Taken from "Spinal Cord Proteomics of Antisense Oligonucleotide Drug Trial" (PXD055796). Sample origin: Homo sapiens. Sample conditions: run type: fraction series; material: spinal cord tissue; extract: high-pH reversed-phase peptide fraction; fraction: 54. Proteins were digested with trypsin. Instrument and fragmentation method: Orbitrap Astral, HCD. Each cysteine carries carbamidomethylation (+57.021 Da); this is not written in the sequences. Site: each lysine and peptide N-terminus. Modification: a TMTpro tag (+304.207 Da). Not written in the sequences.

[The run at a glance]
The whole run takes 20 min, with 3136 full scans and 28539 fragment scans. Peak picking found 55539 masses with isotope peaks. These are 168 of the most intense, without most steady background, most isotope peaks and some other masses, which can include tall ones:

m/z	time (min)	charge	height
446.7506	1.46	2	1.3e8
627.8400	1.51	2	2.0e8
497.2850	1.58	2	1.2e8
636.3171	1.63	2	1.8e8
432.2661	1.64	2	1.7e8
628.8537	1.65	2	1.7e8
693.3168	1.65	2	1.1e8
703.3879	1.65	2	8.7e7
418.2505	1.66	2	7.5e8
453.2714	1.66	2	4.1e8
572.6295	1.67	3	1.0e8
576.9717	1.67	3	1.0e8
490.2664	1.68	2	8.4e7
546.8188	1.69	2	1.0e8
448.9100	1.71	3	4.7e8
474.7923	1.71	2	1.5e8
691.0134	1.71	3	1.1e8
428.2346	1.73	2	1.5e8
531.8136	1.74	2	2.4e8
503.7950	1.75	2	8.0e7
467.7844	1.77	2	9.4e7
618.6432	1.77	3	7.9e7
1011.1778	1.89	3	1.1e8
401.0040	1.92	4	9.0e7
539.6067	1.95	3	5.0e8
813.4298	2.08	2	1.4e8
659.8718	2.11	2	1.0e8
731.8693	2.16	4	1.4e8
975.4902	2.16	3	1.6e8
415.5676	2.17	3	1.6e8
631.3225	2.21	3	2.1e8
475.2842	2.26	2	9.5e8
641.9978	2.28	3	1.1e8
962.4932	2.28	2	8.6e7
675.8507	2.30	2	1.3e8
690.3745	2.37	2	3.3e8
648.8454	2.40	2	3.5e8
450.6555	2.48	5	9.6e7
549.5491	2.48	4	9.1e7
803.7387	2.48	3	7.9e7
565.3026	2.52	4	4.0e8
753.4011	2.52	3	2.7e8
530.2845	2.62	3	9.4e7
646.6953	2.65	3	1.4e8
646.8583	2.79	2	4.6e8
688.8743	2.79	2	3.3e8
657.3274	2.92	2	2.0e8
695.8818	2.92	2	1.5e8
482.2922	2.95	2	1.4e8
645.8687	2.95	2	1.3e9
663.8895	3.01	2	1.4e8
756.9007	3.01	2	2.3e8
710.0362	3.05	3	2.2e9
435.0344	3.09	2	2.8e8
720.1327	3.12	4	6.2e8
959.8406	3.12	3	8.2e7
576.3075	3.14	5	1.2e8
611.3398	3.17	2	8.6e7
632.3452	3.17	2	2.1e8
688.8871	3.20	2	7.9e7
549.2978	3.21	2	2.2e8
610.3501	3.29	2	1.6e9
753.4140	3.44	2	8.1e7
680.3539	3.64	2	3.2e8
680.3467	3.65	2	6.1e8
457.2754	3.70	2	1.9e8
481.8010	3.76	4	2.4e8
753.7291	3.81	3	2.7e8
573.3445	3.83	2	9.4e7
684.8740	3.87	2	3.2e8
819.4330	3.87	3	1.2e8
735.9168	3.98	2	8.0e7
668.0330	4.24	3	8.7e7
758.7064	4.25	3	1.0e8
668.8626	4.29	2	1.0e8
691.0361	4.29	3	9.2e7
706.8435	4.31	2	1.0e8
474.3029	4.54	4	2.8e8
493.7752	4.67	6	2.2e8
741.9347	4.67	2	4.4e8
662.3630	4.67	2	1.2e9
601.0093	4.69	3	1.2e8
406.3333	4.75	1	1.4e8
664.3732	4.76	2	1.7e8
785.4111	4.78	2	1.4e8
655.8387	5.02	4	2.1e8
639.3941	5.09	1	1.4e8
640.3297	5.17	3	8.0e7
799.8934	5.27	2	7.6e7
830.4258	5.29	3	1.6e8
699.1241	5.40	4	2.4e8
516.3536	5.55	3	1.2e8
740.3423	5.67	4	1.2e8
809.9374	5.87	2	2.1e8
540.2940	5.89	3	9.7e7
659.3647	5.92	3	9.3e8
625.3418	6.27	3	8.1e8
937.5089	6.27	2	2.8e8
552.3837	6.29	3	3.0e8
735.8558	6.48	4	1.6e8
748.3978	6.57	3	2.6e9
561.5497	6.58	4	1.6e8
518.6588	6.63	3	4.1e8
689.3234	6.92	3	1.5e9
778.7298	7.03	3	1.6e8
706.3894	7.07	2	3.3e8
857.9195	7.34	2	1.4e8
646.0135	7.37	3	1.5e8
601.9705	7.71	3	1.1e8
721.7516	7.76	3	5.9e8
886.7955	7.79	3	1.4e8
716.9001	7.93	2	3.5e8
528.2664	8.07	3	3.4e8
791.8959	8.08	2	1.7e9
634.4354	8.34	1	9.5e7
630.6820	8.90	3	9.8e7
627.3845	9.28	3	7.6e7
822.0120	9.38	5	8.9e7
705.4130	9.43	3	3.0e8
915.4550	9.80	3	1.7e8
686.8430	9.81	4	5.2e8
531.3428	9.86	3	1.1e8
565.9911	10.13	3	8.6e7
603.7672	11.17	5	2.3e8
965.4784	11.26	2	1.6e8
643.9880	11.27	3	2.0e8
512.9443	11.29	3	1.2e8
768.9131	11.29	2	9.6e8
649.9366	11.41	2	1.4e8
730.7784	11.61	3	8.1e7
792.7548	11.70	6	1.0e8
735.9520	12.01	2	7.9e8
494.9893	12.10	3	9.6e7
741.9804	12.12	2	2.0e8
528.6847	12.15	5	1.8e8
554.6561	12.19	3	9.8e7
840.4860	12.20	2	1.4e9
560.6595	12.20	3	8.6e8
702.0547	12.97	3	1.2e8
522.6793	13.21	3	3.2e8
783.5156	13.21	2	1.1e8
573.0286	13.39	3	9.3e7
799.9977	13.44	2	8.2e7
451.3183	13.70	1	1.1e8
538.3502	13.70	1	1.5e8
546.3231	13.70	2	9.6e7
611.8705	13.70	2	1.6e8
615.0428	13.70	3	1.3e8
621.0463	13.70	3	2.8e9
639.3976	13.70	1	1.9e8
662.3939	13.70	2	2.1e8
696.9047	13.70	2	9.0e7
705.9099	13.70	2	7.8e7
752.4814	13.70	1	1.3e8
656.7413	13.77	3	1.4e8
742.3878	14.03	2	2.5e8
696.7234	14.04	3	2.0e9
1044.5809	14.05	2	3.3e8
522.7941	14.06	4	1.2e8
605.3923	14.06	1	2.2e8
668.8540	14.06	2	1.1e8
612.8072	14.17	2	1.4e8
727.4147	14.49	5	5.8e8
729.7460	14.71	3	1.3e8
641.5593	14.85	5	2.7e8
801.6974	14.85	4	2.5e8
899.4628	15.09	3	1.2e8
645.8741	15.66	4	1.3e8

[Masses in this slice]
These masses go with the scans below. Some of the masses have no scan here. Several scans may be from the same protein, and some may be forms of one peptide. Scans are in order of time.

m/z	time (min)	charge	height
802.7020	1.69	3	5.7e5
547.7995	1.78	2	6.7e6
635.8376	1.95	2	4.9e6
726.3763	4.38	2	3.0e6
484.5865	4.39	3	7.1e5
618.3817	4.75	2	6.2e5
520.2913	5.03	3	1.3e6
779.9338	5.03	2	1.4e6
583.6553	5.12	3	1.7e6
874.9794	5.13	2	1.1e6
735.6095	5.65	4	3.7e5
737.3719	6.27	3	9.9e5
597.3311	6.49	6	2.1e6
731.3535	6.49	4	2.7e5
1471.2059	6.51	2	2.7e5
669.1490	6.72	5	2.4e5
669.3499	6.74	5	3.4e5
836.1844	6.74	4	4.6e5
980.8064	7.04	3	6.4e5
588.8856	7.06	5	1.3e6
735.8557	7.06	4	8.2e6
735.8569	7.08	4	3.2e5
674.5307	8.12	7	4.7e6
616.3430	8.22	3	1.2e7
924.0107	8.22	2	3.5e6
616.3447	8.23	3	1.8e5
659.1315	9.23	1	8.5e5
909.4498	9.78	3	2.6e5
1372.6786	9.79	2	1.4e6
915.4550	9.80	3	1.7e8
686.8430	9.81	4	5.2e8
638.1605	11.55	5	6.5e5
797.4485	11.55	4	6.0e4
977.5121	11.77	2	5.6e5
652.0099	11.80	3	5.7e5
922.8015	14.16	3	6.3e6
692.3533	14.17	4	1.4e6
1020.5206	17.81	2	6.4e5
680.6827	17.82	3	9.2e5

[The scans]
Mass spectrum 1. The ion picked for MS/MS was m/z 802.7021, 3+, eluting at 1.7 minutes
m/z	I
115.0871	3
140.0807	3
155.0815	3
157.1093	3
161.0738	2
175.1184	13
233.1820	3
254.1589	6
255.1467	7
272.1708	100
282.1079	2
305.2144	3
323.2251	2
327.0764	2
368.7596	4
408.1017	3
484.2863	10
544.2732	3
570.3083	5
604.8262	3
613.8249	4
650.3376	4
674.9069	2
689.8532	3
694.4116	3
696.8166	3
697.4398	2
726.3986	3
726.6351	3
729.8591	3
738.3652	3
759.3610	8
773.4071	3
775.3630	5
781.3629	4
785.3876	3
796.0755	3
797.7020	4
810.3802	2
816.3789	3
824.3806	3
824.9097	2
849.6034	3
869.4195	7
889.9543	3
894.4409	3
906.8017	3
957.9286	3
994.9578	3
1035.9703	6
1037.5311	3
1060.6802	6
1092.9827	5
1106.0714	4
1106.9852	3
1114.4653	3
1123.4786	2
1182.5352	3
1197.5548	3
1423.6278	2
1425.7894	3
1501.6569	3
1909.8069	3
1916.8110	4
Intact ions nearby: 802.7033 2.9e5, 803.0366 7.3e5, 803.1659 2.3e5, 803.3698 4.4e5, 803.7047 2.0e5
Peak annotations:
* 155.0815 = internal GP
* 157.1093 = y1-18
* 175.1184 = y1
* 254.1589 = y2-18
* 255.1467 = y2-17
* 272.1708 = y2
* 305.2144 = cleaved tag
* 484.2863 = b3^2
* 570.3083 = b5^2
* 604.8262 = b6-18^2
* 613.8249 = b6^2
* 759.3610 = b8^2
* 781.3629 = p-64^3
* 816.3789 = b10^2
* 957.9286 = b13-18^2
Leading candidate: KDDGDSMCGGPGM(ox)SDPR (moderate, 75%); KDDGDSM(ox)CGGPGMSDPR (very weak, 15%)
These differ only in where the modification sits.
From: CLIP-associating protein 2 (CLASP2, O75122)

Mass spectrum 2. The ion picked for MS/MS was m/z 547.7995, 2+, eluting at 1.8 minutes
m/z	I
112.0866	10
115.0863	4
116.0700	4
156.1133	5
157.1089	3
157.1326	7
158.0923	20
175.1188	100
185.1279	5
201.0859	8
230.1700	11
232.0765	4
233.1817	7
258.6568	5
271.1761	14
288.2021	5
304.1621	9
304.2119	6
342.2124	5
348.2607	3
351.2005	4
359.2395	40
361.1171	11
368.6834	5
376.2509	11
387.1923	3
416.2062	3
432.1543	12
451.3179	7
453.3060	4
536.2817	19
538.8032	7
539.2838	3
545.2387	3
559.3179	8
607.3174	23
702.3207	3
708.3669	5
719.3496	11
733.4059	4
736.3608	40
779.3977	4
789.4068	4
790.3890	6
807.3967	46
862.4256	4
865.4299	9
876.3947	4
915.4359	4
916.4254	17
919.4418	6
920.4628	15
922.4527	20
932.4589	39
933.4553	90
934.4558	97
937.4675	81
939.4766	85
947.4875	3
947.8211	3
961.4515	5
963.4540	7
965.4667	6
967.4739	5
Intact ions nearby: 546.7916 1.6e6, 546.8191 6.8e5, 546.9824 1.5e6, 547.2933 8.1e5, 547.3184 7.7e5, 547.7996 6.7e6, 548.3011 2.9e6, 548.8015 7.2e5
Peak annotations:
* 112.0866 = immonium R-17
* 157.1089 = y1-18
* 158.0923 = y1-17
* 175.1188 = y1
* 271.1761 = y2-17
* 288.2021 = y2
* 342.2124 = y3-17
* 359.2395 = y3
* 361.1171 = internal CAE
* 376.2509 = b1
* 432.1543 = internal CAEA
* 536.2817 = b2
* 539.2838 = p-17^2
* 559.3179 = y5
* 607.3174 = b3
* 702.3207 = y6-17
* 708.3669 = a4
* 719.3496 = y6
* 736.3608 = b4
* 779.3977 = a5
* 807.3967 = b5
Leading candidate: ACAEALR (very strong, 99%)
From: Protein ZNRD2 (ZNRD2, O60232)

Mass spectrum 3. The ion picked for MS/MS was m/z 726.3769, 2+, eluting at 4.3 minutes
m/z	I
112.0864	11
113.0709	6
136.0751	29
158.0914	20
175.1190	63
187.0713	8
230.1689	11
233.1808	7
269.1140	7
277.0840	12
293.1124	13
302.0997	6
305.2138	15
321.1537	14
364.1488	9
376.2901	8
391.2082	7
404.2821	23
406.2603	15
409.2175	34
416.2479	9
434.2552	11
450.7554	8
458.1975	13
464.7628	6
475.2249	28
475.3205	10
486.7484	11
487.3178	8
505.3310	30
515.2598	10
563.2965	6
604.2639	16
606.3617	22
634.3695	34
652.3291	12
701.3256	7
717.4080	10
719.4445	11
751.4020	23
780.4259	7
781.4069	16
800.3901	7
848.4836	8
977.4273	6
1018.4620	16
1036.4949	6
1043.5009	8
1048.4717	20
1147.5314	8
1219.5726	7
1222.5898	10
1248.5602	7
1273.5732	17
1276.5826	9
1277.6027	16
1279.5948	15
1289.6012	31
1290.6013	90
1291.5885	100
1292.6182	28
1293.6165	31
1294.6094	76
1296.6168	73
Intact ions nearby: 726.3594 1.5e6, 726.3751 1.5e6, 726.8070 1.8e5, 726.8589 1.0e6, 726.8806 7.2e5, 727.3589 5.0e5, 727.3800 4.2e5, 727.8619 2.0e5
Peak annotations:
* 112.0864 = immonium R-17
* 158.0914 = y1-17
* 175.1190 = y1
* 305.2138 = cleaved tag
* 376.2901 = a1
* 404.2821 = b1
* 458.1975 = y4-17
* 475.2249 = y4
* 475.3205 = b2
* 604.2639 = y5
* 606.3617 = b3
* 719.4445 = b4
* 848.4836 = b5
* 977.4273 = y8
* 1048.4717 = y9
Leading candidate: VAMLEENGER (very strong, 99%)
From: NudC domain-containing protein 3 (NUDCD3, Q8IVD9)

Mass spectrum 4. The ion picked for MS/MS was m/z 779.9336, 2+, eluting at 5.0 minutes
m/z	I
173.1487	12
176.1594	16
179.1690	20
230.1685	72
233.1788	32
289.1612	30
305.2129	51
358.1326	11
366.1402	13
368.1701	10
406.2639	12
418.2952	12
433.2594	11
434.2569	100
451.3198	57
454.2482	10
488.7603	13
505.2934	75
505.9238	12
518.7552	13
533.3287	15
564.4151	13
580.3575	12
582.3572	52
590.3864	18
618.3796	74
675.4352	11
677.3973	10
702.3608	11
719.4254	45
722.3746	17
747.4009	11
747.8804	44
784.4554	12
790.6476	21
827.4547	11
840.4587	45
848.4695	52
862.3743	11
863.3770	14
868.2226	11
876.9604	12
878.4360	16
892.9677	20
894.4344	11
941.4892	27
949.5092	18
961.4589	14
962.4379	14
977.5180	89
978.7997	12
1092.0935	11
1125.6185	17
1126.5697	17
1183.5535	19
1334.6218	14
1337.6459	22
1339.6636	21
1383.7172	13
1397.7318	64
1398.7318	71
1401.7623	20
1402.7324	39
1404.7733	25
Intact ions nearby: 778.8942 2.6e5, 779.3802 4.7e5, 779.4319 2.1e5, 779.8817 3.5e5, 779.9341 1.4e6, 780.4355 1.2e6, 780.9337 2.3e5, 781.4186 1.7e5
Peak annotations:
* 305.2129 = cleaved tag
* 406.2639 = a1
* 434.2569 = b1
* 451.3198 = y1
* 505.2934 = b2
* 582.3572 = y2
* 590.3864 = a3
* 618.3796 = b3
* 719.4254 = b4
* 840.4587 = y4
* 848.4695 = b5
* 941.4892 = y5
* 949.5092 = a6
* 977.5180 = b6
* 1125.6185 = y7
Leading candidate: EALTEEMK (very strong, 99%)
From: Protein phosphatase 1 regulatory subunit 21 (PPP1R21, Q6ZMI0)

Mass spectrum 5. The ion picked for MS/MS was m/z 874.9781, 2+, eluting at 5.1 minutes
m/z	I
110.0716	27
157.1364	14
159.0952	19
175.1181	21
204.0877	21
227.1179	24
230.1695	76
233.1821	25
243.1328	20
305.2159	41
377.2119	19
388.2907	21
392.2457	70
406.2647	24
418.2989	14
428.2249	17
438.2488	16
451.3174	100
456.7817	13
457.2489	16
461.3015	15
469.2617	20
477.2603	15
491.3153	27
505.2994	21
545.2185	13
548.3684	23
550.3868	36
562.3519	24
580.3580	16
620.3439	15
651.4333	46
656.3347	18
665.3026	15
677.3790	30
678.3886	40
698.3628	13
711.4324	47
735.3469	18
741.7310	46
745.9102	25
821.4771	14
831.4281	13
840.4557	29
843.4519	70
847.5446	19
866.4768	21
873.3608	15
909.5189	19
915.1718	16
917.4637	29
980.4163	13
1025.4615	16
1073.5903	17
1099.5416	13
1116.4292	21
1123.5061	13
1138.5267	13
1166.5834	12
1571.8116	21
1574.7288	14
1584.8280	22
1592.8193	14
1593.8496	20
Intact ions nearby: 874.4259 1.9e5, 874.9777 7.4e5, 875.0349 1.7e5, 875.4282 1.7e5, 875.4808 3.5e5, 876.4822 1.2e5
Peak annotations:
* 305.2159 = cleaved tag
* 392.2457 = b1
* 451.3174 = y1
* 491.3153 = b2
* 550.3868 = y2
* 562.3519 = b3
* 651.4333 = y3
* 677.3790 = b4
* 866.4768 = p-17^2
* 909.5189 = y5
Leading candidate: SVADYEETVK (very strong, 99%)
From: Alpha-aminoadipic semialdehyde dehydrogenase (ALDH7A1, P49419)

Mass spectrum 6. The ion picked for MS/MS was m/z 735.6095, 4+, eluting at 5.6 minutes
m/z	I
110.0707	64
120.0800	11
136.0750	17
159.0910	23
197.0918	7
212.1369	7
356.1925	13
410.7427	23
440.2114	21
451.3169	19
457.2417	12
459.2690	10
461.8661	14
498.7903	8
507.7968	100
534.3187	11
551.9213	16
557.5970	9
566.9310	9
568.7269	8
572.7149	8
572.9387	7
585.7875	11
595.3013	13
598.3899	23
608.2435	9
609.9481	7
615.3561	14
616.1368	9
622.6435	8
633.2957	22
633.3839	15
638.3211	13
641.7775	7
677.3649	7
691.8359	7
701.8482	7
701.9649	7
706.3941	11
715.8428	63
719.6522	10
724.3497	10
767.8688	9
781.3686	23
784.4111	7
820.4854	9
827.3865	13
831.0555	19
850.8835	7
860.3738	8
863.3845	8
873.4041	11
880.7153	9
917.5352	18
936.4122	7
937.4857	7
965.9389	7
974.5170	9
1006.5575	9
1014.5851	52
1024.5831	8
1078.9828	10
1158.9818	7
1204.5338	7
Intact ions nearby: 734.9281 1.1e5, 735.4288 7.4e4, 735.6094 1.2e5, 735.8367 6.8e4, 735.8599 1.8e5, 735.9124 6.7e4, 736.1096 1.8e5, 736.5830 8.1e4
Peak annotations:
* 110.0707 = immonium H
* 120.0800 = immonium F
* 159.0910 = immonium W
* 451.3169 = y1
* 566.9310 = b12^3
* 585.7875 = b8-18^2
* 598.3899 = y2
* 633.2957 = b14^3
* 633.3839 = b3
* 715.8428 = b10^2
* 781.3686 = b11^2
Leading candidate: SQLESHSDQNMHQAEEWFK (strong, 90%)
From: Neurofilament medium polypeptide (NEFM, P07197)

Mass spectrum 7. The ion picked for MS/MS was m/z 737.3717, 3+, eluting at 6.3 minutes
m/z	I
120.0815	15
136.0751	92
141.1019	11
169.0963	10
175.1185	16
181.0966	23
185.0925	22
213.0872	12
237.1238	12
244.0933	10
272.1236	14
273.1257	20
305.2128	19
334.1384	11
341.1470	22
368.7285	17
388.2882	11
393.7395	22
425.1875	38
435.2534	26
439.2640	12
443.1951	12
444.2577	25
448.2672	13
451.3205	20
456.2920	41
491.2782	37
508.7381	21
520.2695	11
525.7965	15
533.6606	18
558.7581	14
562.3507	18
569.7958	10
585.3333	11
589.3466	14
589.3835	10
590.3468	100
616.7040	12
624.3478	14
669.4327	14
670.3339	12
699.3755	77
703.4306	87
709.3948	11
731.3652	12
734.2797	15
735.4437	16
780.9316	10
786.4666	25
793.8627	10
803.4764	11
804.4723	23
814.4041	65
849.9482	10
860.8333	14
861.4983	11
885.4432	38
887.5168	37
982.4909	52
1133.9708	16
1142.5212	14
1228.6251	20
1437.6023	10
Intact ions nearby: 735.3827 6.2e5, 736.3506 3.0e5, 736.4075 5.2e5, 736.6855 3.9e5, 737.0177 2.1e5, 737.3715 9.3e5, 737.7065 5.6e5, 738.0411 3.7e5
Peak annotations:
* 136.0751 = immonium Y
* 141.1019 = internal PA-28
* 169.0963 = internal PA
* 175.1185 = y1
* 244.0933 = internal NE
* 305.2128 = cleaved tag
* 341.1470 = internal NEP
* 439.2640 = y4-17
* 456.2920 = y4
* 491.2782 = b2
* 562.3507 = a3
* 585.3333 = y5
* 590.3468 = b3
* 699.3755 = y6
* 703.4306 = b4
* 731.3652 = p-18^3
* 786.4666 = b5-18
* 804.4723 = b5
* 814.4041 = y7
* 885.4432 = y8
* 887.5168 = b6-18
* 982.4909 = y9
* 1142.5212 = y10
* 1228.6251 = b8
Leading candidate: GEVITTYCPAN(deam)NEPIAR (very strong, 98%)
From: Alpha-aminoadipic semialdehyde dehydrogenase (ALDH7A1, P49419)

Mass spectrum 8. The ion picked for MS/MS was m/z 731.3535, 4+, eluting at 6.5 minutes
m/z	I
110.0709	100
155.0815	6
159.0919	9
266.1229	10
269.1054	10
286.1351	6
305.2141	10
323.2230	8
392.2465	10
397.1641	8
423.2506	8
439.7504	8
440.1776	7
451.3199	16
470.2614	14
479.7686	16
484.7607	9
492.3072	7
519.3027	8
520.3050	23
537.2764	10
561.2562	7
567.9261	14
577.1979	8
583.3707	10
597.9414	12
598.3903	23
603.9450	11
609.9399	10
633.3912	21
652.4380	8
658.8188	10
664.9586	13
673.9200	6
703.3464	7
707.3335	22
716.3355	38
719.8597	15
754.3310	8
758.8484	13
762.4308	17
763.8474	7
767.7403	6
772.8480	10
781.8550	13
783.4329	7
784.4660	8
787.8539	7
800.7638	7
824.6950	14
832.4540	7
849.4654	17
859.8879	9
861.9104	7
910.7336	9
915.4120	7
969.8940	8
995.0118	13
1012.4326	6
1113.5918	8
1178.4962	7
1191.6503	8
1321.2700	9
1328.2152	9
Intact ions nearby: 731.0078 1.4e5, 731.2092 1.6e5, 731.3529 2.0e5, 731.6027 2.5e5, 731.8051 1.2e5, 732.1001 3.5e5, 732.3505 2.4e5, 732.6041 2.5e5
Compared with scan 6, this peptide measures about 17.02 Da lighter. Recurring here: scan 6's b3, y1 and y2. Moved by the same mass, divided by the ion's charge: that scan's b10^2 to 707.3335, b11^2 to 772.8480, b12^3 to 561.2562.
Peak annotations:
* 110.0709 = immonium H
* 159.0919 = immonium W
* 266.1229 = internal HQ
* 269.1054 = internal MH
* 305.2141 = cleaved tag
* 392.2465 = b1
* 397.1641 = internal MHQ
* 451.3199 = y1
* 484.7607 = b6-18^2
* 492.3072 = a2
* 520.3050 = b2
* 537.2764 = b7^2
* 561.2562 = b12^3
* 598.3903 = y2
* 603.9450 = b13^3
* 633.3912 = b3
* 658.8188 = b9^2
* 707.3335 = b10^2
* 762.4308 = b4
* 763.8474 = b11-18^2
* 772.8480 = b11^2
* 784.4660 = y3
* 824.6950 = b18^3
* 849.4654 = b5
* 1113.5918 = y6
Leading candidate: SQLESHSDQN(-nh3)MHQAEEWFK (moderate, 70%); SQLESHSDQ(-nh3)NMHQAEEWFK (very weak, 5%); none of these (very weak, 25%)
These differ only in where the modification sits.
From: Neurofilament medium polypeptide (NEFM, P07197), if the peptide is right

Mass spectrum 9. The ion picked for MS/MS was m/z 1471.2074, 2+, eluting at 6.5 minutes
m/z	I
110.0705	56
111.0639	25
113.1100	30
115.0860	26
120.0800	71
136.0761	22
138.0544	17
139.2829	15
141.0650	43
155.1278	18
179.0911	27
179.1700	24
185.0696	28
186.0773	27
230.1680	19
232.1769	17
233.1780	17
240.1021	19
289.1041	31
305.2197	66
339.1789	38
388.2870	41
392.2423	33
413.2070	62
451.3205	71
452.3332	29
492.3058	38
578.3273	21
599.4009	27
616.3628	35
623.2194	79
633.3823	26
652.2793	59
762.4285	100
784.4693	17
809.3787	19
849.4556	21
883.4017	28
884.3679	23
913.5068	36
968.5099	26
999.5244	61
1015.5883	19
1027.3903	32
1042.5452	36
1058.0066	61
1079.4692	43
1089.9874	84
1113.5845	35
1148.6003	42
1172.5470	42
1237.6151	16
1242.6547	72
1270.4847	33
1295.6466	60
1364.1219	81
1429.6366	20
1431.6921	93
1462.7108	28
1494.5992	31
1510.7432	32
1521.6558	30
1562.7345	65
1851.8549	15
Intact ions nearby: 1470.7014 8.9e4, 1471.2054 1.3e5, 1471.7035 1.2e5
Peak annotations:
* 110.0705 = immonium H
* 120.0800 = immonium F
* 392.2423 = b1
* 451.3205 = y1
* 492.3058 = a2
* 616.3628 = b3-17
* 633.3823 = b3
* 762.4285 = b4
* 784.4693 = y3
* 849.4556 = b5
* 913.5068 = y4
* 968.5099 = b6-18
* 1042.5452 = y5
* 1089.9874 = y15^2
* 1113.5845 = y6
* 1242.6547 = y7
* 1510.7432 = y9
Leading candidate: SQLESHSDQNMHQ(deam)AEEWFK selected as M+1 (weak, 55%); SQLESHSDQ(deam)NMHQAEEWFK selected as M+1 (very weak, 20%); SQLESHSDQN(deam)MHQAEEWFK selected as M+1 (very weak, 15%); none of these (very weak, 10%)
From: Neurofilament medium polypeptide (NEFM, P07197)

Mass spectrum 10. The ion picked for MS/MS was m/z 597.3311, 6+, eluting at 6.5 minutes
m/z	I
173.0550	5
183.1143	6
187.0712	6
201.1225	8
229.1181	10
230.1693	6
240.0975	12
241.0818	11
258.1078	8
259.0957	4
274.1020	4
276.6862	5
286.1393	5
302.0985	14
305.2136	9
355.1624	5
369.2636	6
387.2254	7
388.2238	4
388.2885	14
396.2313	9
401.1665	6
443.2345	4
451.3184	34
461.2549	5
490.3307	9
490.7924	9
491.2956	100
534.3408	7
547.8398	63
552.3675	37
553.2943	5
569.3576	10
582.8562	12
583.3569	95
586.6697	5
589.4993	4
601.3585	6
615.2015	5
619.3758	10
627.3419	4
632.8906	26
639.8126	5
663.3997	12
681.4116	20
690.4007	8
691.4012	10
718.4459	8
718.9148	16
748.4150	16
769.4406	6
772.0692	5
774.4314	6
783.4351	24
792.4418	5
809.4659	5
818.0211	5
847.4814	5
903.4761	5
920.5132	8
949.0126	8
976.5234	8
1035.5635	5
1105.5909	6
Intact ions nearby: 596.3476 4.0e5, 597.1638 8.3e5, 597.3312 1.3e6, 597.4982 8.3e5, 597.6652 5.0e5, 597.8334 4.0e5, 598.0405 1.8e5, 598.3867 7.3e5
Peak annotations:
* 173.0550 = internal N(deam)G
* 187.0712 = internal GE
* 201.1225 = internal DI-28
* 229.1181 = internal DI
* 240.0975 = internal EQ-18
* 258.1078 = internal EQ
* 276.6862 = y2^2
* 286.1393 = internal AVN(deam)
* 302.0985 = internal N(deam)GE
* 305.2136 = cleaved tag
* 369.2636 = b1^2
* 396.2313 = y4-18^2
* 401.1665 = internal VN(deam)GE
* 451.3184 = y1
* 490.3307 = internal GK
* 491.2956 = b3^2
* 547.8398 = b4^2
* 552.3675 = y2
* 583.3569 = b5^2
* 601.3585 = internal EGK-18
* 619.3758 = internal EGK
* 632.8906 = b6^2
* 639.8126 = y8-17^2
* 663.3997 = y3-18
* 681.4116 = y3
* 690.4007 = b7^2
* 718.4459 = internal VEGK
* 718.9148 = b8^2
* 748.4150 = internal EGKE
* 772.0692 = y15^3
* 774.4314 = b9-18^2
* 783.4351 = b9^2
* 792.4418 = y4-17
* 809.4659 = y4
* 920.5132 = y5-18
* 949.0126 = y11-17^2
Leading candidate: KEDIAVN(deam)GEVEGKEEVEQETK selected as M+1 (strong, 90%)
From: Neurofilament medium polypeptide (NEFM, P07197)

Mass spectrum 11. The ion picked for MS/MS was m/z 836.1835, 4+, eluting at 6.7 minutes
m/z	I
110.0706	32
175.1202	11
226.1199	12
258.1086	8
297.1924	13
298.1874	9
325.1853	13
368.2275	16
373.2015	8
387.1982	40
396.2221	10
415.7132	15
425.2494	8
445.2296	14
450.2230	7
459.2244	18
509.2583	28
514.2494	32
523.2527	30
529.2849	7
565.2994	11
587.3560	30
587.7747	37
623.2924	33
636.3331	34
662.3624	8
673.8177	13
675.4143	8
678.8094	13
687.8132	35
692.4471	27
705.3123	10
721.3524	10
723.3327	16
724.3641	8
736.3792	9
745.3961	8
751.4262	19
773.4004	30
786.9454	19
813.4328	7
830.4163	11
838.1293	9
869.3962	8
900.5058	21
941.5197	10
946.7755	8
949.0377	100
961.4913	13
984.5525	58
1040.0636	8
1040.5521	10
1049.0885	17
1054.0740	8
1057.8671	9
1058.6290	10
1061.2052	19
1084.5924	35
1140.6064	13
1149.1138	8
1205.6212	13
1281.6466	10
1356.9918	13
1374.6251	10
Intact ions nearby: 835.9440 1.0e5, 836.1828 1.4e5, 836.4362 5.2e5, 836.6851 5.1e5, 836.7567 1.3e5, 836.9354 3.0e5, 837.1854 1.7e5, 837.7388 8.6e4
Peak annotations:
* 110.0706 = immonium H
* 175.1202 = y1
* 226.1199 = internal APG
* 258.1086 = internal QE
* 325.1853 = internal PGAV
* 368.2275 = y3-17
* 387.1982 = b4^2
* 396.2221 = internal PGAVA
* 415.7132 = b5^2
* 450.2230 = b6-18^2
* 459.2244 = b6^2
* 514.2494 = b7-18^2
* 523.2527 = b7^2
* 565.2994 = b2
* 587.3560 = y10^2
* 587.7747 = b8^2
* 623.2924 = b9^2
* 636.3331 = b3
* 675.4143 = y6-17
* 678.8094 = b10-18^2
* 687.8132 = b10^2
* 692.4471 = y6
* 723.3327 = b11^2
* 745.3961 = a4
* 751.4262 = y14^2
* 773.4004 = b4
* 786.9454 = y15^2
* 830.4163 = b5
* 900.5058 = y18^2
* 949.0377 = y19^2
* 984.5525 = y20^2
* 1040.0636 = y21-18^2
* 1040.5521 = y21-17^2
* 1049.0885 = y21^2
* 1084.5924 = y22^2
* 1140.6064 = y23-17^2
* 1149.1138 = y23^2
* 1374.6251 = b10
Leading candidate: EMAHGSQEAEAPGAVAGAAEVPREPPILPR (very strong, 99%)
From: NudC domain-containing protein 3 (NUDCD3, Q8IVD9)

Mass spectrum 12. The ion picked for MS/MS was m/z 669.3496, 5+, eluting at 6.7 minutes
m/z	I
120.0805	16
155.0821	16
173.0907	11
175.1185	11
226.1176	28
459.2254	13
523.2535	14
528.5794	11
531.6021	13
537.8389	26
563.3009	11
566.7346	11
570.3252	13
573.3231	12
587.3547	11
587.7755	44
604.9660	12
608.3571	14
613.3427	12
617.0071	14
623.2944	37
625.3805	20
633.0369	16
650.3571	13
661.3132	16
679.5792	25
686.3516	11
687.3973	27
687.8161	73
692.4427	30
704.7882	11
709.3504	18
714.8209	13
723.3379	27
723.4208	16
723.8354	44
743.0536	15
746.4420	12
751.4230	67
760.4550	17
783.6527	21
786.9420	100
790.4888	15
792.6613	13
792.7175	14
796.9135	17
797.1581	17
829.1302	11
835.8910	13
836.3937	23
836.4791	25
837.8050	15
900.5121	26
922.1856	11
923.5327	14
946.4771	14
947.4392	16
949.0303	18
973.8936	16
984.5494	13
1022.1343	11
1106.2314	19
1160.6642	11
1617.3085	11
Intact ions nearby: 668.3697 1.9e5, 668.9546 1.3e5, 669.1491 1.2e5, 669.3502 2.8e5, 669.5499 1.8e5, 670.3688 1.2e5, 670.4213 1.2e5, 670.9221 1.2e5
Peak annotations:
* 155.0821 = internal PG
* 175.1185 = y1
* 226.1176 = internal APG
* 459.2254 = b6^2
* 523.2535 = b7^2
* 587.3547 = y10^2
* 587.7755 = b8^2
* 623.2944 = b9^2
* 687.3973 = y12^2
* 687.8161 = b10^2
* 692.4427 = y6
* 714.8209 = b11-17^2
* 723.3379 = b11^2
* 723.8354 = b11^2 iso1
* 751.4230 = y14^2
* 786.9420 = y15^2
* 835.8910 = b14^2
* 836.3937 = b14^2 iso1
* 836.4791 = y16^2
* 900.5121 = y18^2
* 949.0303 = y19^2
* 984.5494 = y20^2
Leading candidate: EMAHGSQEAEAPGAVAGAAEVPREPPILPR selected as M+1 (strong, 90%)
From: NudC domain-containing protein 3 (NUDCD3, Q8IVD9)

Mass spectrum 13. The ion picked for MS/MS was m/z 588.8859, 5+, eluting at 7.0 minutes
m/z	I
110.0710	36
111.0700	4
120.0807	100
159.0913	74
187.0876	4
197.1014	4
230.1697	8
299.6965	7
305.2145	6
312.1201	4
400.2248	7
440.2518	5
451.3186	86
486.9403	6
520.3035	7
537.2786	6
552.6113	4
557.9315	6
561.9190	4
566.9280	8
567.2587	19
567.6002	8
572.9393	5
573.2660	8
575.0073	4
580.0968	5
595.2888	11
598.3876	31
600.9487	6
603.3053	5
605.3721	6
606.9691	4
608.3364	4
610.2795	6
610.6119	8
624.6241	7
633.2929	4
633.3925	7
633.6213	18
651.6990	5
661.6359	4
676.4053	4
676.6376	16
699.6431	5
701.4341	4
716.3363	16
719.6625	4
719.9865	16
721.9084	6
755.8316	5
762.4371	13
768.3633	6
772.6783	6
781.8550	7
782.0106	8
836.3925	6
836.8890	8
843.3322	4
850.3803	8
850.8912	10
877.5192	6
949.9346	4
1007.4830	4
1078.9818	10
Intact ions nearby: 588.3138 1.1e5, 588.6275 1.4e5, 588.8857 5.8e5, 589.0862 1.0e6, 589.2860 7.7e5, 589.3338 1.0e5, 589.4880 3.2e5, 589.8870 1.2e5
Relative to scan 6, this peptide measures about 0.98 Da heavier. Recurring here: scan 6's b3, y1 and y2. Shifted by that mass, divided by the ion's charge: that scan's b10^2 to 716.3363, b11^2 to 781.8550, b12^3 to 567.2587, b14^3 to 633.6213.
Peak annotations:
* 110.0710 = immonium H
* 120.0807 = immonium F
* 159.0913 = immonium W
* 299.6965 = y2^2
* 305.2145 = cleaved tag
* 451.3186 = y1
* 520.3035 = b2
* 537.2786 = b7^2
* 567.2587 = b12^3
* 598.3876 = y2
* 633.3925 = b3
* 633.6213 = b14^3
* 676.6376 = b15^3
* 716.3363 = b10^2
* 762.4371 = b4
* 781.8550 = b11^2
* 850.3803 = b12^2
* 949.9346 = b14^2
* 1078.9818 = b16^2
Leading candidate: SQLESHSDQN(deam)MHQAEEWFK (strong, 85%); SQLESHSDQ(deam)NMHQAEEWFK (very weak, 15%)
These differ only in where the modification sits.
From: Neurofilament medium polypeptide (NEFM, P07197)

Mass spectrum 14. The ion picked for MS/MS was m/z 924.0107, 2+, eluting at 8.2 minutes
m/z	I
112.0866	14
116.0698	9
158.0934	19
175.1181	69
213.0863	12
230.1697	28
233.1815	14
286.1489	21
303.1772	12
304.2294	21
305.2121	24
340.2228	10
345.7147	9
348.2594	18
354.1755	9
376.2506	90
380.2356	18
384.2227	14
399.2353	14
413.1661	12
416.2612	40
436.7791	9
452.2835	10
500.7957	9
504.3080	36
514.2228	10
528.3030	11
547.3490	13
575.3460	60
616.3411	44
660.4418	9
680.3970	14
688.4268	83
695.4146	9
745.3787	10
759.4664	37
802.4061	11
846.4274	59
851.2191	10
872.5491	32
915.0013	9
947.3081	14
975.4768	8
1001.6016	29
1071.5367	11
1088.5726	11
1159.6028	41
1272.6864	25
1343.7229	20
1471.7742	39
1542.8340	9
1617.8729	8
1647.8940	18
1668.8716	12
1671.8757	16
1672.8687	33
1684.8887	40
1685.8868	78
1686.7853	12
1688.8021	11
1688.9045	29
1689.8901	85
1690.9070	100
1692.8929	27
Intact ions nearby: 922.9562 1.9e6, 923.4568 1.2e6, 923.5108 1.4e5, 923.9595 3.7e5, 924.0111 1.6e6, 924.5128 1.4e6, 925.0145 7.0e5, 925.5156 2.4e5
Peak annotations:
* 112.0866 = immonium R-17
* 158.0934 = y1-17
* 175.1181 = y1
* 286.1489 = y2-17
* 303.1772 = y2
* 305.2121 = cleaved tag
* 348.2594 = a1
* 376.2506 = b1
* 384.2227 = internal QALA
* 399.2353 = y3-17
* 416.2612 = y3
* 504.3080 = b2
* 547.3490 = a3
* 575.3460 = b3
* 616.3411 = y5
* 688.4268 = b4
* 745.3787 = y6
* 759.4664 = b5
* 846.4274 = y7
* 872.5491 = b6
* 915.0013 = p-18^2
* 975.4768 = y8
* 1001.6016 = b7
* 1071.5367 = y9-17
* 1088.5726 = y9
* 1159.6028 = y10
* 1272.6864 = y11
* 1343.7229 = y12
* 1471.7742 = y13
Leading candidate: AQALAIETEAELQR (very strong, 99%)
From: Major vault protein (MVP, Q14764)

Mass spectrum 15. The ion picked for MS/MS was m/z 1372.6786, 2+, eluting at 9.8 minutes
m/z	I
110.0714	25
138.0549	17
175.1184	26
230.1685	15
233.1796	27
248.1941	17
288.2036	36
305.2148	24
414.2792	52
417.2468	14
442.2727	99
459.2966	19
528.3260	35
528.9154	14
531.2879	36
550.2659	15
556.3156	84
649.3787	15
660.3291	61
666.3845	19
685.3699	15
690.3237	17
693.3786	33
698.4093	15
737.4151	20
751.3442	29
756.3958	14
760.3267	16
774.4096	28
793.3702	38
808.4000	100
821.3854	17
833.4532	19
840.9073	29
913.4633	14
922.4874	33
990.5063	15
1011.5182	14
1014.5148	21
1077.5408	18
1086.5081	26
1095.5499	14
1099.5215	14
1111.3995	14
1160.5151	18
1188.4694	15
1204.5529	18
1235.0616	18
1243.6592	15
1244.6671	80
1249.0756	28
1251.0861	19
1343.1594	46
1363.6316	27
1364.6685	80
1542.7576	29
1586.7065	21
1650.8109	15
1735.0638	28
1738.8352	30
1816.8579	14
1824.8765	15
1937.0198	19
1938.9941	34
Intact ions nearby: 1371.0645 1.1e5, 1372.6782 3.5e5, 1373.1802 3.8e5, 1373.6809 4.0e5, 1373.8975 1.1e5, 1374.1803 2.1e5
Peak annotations:
* 110.0714 = immonium H
* 175.1184 = y1
* 288.2036 = y2
* 305.2148 = cleaved tag
* 414.2792 = a1
* 417.2468 = y3
* 442.2727 = b1
* 528.3260 = a2
* 531.2879 = y4
* 556.3156 = b2
* 660.3291 = y5
* 693.3786 = b3
* 751.3442 = b10^2
* 756.3958 = y6-17
* 793.3702 = b11-17^2
* 808.4000 = b4
* 990.5063 = b6-18
* 1011.5182 = y8-18
* 1077.5408 = b7-18
* 1086.5081 = y18-17^2
* 1095.5499 = b7
* 1243.6592 = y10
Leading candidate: HNHDLSSYQDTIQQLENELR (very strong, 99%)
From: Neurofilament medium polypeptide (NEFM, P07197)

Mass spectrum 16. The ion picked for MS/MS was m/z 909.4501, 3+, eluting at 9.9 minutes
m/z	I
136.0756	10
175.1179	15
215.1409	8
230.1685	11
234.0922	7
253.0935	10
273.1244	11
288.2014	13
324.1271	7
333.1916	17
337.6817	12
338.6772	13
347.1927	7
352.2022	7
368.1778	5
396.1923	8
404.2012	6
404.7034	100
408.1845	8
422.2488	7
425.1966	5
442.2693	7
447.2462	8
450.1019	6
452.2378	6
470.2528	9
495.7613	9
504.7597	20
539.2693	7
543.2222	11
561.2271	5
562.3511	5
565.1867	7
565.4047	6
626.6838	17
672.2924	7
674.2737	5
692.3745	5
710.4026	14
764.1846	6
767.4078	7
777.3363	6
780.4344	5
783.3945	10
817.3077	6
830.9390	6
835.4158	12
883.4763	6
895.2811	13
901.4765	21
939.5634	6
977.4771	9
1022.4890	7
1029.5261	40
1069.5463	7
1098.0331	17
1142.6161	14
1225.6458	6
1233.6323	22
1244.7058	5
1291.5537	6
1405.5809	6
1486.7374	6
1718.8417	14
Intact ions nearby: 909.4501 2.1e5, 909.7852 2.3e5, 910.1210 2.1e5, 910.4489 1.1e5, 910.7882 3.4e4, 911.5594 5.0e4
Compared with scan 15, this peptide measures about 18.01 Da lighter. The peaks in common include scan 15's b1, y1 and y2.
Peak annotations:
* 136.0756 = immonium Y
* 175.1179 = y1
* 253.0935 = internal HD
* 288.2014 = y2
* 338.6772 = b3-17^2
* 347.1927 = b3^2
* 396.1923 = b4-17^2
* 404.7034 = b4^2
* 442.2693 = b1
* 452.2378 = b5-18^2
* 495.7613 = b6-18^2
* 504.7597 = b6^2
* 539.2693 = b7^2
* 901.4765 = y7
* 977.4771 = b14^2
* 1029.5261 = y8
* 1142.6161 = y9
* 1225.6458 = y10-18
* 1486.7374 = y12
* 1718.8417 = y14
Leading candidate: HNHDLSS(-h2o)YQDTIQQLENELR (moderate, 65%); HNHDLSSYQDT(-h2o)IQQLENELR (very weak, 15%); HNHDLS(-h2o)SYQDTIQQLENELR (very weak, 5%); none of these (very weak, 15%)
These differ only in where the modification sits.
From: Neurofilament medium polypeptide (NEFM, P07197)

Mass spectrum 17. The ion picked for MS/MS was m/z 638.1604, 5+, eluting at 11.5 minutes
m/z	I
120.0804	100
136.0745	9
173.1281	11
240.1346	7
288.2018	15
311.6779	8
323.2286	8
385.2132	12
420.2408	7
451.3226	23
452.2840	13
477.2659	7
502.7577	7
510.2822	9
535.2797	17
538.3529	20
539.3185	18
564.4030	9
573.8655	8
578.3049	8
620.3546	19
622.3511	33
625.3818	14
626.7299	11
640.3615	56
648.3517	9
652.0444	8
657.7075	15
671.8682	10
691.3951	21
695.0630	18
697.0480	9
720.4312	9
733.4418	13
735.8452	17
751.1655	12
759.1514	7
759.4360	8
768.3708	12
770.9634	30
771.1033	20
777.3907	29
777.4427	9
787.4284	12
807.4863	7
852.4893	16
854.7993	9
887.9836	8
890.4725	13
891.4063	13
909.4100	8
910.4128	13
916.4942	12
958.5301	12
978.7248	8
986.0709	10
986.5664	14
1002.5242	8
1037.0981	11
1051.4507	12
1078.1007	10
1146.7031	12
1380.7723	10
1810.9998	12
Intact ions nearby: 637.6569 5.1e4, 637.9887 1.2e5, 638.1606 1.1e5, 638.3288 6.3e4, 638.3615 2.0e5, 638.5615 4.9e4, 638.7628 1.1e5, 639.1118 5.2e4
Peak annotations:
* 120.0804 = immonium F
* 136.0745 = immonium Y
* 451.3226 = y1
* 452.2840 = b1
* 538.3529 = y2
* 539.3185 = b2
* 573.8655 = y8^2
* 622.3511 = b3-18
* 625.3818 = y3
* 640.3615 = b3
* 657.7075 = y15^3
* 691.3951 = y16^3
* 720.4312 = y10^2
* 759.4360 = a4
* 770.9634 = y11^2
* 787.4284 = b4
* 852.4893 = y12^2
* 854.7993 = b21^3
* 986.0709 = y15^2
* 986.5664 = y15^2 iso1
* 1002.5242 = b7
* 1146.7031 = y8
Leading candidate: FSTFAGSITGPLYTHRPPITISSK (very strong, 99%)
From: Neurofilament medium polypeptide (NEFM, P07197)

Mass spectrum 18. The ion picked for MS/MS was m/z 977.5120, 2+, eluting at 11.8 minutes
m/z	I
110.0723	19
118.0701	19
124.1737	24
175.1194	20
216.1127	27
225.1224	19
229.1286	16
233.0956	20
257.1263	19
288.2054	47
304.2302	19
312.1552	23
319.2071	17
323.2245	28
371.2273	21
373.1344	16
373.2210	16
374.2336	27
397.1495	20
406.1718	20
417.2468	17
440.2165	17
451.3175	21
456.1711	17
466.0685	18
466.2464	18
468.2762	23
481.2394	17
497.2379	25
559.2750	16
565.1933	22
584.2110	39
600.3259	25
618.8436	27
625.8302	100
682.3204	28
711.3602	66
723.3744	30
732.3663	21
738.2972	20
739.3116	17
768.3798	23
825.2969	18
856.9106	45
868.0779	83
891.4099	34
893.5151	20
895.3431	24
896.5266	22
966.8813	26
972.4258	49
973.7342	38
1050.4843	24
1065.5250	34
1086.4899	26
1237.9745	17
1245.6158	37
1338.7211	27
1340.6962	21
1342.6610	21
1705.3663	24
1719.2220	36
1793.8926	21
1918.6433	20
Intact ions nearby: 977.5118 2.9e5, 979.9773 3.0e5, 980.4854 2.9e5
Peak annotations:
* 175.1194 = y1
* 288.2054 = y2
* 417.2468 = y3
* 468.2762 = b1
* 711.3602 = b3
* 1340.6962 = y11-18
Leading candidate: YQDTIQQLENELR (very weak, 30%); none of these (moderate, 70%)
From: Neurofilament medium polypeptide (NEFM, P07197), if the peptide is right

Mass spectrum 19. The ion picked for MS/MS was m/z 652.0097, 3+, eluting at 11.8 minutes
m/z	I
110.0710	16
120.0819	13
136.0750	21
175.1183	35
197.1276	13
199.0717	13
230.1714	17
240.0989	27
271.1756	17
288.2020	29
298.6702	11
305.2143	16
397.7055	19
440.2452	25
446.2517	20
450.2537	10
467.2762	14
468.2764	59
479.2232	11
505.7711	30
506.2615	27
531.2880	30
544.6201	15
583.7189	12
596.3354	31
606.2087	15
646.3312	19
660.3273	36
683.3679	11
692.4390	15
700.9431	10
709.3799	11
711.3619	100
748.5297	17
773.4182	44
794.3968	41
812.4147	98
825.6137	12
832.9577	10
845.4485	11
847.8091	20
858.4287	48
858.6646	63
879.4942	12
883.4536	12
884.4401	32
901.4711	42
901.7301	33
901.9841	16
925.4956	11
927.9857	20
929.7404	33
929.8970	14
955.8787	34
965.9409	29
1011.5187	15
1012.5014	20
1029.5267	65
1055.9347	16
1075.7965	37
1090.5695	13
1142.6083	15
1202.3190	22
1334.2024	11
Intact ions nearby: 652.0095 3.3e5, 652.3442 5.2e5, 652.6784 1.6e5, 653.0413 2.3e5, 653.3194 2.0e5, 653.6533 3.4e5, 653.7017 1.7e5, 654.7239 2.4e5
Against scan 15, this peptide measures about 790.34 Da lighter. The peaks in common include that scan's y1, y2, y4 and y5.
Peak annotations:
* 136.0750 = immonium Y
* 175.1183 = y1
* 271.1756 = y2-17
* 288.2020 = y2
* 305.2143 = cleaved tag
* 468.2764 = b1
* 506.2615 = y8-18^2
* 531.2880 = y4
* 596.3354 = b2
* 646.3312 = p-17^3
* 660.3273 = y5
* 683.3679 = a3
* 711.3619 = b3
* 773.4182 = y6
* 794.3968 = b4-18
* 812.4147 = b4
* 883.4536 = y7-18
* 884.4401 = y7-17
* 901.4711 = y7
* 925.4956 = b5
* 1011.5187 = y8-18
* 1012.5014 = y8-17
* 1029.5267 = y8
* 1142.6083 = y9
Leading candidate: YQDTIQQLENELR (very strong, 99%)
From: Neurofilament medium polypeptide (NEFM, P07197)

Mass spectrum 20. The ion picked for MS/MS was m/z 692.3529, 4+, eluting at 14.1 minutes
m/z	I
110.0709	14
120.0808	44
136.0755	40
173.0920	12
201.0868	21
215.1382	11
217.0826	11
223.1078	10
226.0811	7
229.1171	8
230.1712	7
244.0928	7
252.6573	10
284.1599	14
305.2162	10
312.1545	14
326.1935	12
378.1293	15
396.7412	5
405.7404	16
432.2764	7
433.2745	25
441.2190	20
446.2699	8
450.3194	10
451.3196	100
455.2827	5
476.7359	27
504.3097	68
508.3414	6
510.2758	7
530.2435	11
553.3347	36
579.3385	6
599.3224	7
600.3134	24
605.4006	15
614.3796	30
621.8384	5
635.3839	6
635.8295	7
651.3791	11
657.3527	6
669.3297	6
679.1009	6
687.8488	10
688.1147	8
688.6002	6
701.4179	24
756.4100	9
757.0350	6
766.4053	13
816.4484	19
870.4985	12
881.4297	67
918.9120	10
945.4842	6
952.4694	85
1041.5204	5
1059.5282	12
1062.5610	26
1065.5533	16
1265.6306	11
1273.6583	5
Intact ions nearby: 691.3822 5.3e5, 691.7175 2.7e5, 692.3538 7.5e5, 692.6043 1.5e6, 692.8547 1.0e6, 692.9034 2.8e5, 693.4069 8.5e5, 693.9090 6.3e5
Peak annotations:
* 120.0808 = immonium F
* 136.0755 = immonium Y
* 173.0920 = internal AE-28
* 201.0868 = internal AE
* 215.1382 = internal TL
* 217.0826 = internal DT
* 226.0811 = internal NE-18
* 229.1171 = internal LD
* 244.0928 = internal NE
* 305.2162 = cleaved tag
* 378.1293 = internal FDD
* 433.2745 = b1
* 451.3196 = y1
* 504.3097 = b2
* 614.3796 = y2
* 651.3791 = b3
* 687.8488 = p-18^4
* 701.4179 = y3
* 766.4053 = b4
* 816.4484 = y4
* 881.4297 = b5
* 945.4842 = y5
* 952.4694 = b6
* 1041.5204 = y6-18
* 1059.5282 = y6
* 1065.5533 = b7
* 1265.6306 = b9
* 1273.6583 = y8
Leading candidate: QAFDDAIAELDTLNEDSYK (very strong, 99%)
From: 14-3-3 protein eta (YWHAH, Q04917)

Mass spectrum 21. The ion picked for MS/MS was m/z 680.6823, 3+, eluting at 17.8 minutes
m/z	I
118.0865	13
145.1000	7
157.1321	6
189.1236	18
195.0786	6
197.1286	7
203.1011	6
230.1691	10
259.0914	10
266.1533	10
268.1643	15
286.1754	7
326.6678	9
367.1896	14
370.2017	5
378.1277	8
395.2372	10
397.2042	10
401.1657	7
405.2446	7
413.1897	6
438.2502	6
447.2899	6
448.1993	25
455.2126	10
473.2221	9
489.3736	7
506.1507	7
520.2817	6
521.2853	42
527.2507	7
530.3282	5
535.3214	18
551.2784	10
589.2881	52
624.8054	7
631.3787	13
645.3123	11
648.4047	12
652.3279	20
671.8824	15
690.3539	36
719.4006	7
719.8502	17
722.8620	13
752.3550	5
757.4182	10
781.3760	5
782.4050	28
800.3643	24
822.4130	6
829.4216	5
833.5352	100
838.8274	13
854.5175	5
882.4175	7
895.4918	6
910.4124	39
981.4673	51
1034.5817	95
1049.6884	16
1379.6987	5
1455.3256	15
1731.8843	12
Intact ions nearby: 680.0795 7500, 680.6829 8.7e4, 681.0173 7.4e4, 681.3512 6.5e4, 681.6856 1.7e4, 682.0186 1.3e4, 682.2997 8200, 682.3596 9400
Peak annotations:
* 118.0865 = y1
* 189.1236 = y2
* 521.2853 = b2
* 652.3279 = b3
* 781.3760 = b4
* 882.4175 = a5
* 910.4124 = b5
* 981.4673 = b6
* 1379.6987 = b10
Leading candidate: SEMEEALTAITEELAV (very strong, 99%)
From: Neurofilament medium polypeptide (NEFM, P07197)

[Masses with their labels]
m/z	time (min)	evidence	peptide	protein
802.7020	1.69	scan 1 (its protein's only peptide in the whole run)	KDDGDSMCGGPGM(ox)SDPR (site uncertain)	CLASP2 (rests on one peptide)
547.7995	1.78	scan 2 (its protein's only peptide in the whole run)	ACAEALR	ZNRD2 (rests on one peptide)
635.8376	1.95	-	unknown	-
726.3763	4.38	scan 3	VAMLEENGER	NUDCD3
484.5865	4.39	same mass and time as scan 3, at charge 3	VAMLEENGER	NUDCD3
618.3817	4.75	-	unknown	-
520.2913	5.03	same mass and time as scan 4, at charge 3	EALTEEMK	PPP1R21
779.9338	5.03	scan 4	EALTEEMK	PPP1R21
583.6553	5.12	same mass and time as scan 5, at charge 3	SVADYEETVK	ALDH7A1
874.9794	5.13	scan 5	SVADYEETVK	ALDH7A1
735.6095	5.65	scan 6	SQLESHSDQNMHQAEEWFK	NEFM
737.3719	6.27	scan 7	GEVITTYCPAN(deam)NEPIAR	ALDH7A1
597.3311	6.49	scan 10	KEDIAVN(deam)GEVEGKEEVEQETK selected as M+1	NEFM
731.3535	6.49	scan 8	SQLESHSDQN(-nh3)MHQAEEWFK (uncertain)	NEFM, if the peptide is right
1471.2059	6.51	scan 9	SQLESHSDQNMHQ(deam)AEEWFK selected as M+1 (uncertain)	NEFM
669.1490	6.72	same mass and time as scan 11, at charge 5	EMAHGSQEAEAPGAVAGAAEVPREPPILPR	NUDCD3
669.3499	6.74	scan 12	EMAHGSQEAEAPGAVAGAAEVPREPPILPR selected as M+1	NUDCD3
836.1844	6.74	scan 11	EMAHGSQEAEAPGAVAGAAEVPREPPILPR	NUDCD3
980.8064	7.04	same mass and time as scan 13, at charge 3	SQLESHSDQN(deam)MHQAEEWFK (site uncertain)	NEFM
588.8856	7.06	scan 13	SQLESHSDQN(deam)MHQAEEWFK (site uncertain)	NEFM
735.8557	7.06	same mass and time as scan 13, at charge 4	SQLESHSDQN(deam)MHQAEEWFK (site uncertain)	NEFM
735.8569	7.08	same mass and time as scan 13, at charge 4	SQLESHSDQN(deam)MHQAEEWFK (site uncertain)	NEFM
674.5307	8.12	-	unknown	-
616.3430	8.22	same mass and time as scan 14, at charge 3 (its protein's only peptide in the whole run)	AQALAIETEAELQR	MVP (rests on one peptide)
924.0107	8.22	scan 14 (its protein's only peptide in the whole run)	AQALAIETEAELQR	MVP (rests on one peptide)
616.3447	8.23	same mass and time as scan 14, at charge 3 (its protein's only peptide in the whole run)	AQALAIETEAELQR	MVP (rests on one peptide)
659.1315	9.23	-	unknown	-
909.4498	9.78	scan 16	HNHDLSS(-h2o)YQDTIQQLENELR (site uncertain)	NEFM
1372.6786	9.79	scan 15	HNHDLSSYQDTIQQLENELR	NEFM
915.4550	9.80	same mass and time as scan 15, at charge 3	HNHDLSSYQDTIQQLENELR	NEFM
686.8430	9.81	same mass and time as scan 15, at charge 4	HNHDLSSYQDTIQQLENELR	NEFM
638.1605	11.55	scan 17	FSTFAGSITGPLYTHRPPITISSK	NEFM
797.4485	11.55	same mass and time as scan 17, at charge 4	FSTFAGSITGPLYTHRPPITISSK	NEFM
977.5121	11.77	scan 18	YQDTIQQLENELR (only a guess)	NEFM, if the peptide is right
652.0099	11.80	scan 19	YQDTIQQLENELR	NEFM
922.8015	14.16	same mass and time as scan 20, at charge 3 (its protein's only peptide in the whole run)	QAFDDAIAELDTLNEDSYK	YWHAH (rests on one peptide)
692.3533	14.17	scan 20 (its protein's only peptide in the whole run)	QAFDDAIAELDTLNEDSYK	YWHAH (rests on one peptide)
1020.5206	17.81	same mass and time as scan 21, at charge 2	SEMEEALTAITEELAV	NEFM
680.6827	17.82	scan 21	SEMEEALTAITEELAV	NEFM

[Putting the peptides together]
- Scans 3, 11 and 12: 2 peptides of NudC domain-containing protein 3 (NUDCD3, Q8IVD9). These scans cover residues 141-170 and 226-235 of its 361 residues.
- Scans 5 and 7: 2 peptides of Alpha-aminoadipic semialdehyde dehydrogenase (ALDH7A1, P49419). These scans cover residues 63-79 and 84-93 of its 539 residues.
- Scans 6, 9, 10, 13, 15, 16, 17, 19 and 21: 6 peptides of Neurofilament medium polypeptide (NEFM, P07197). These scans cover residues 275-293, 352-371, 412-435, 467-482 and 797-817 of its 916 residues. Scans 8 and 18 may belong here too.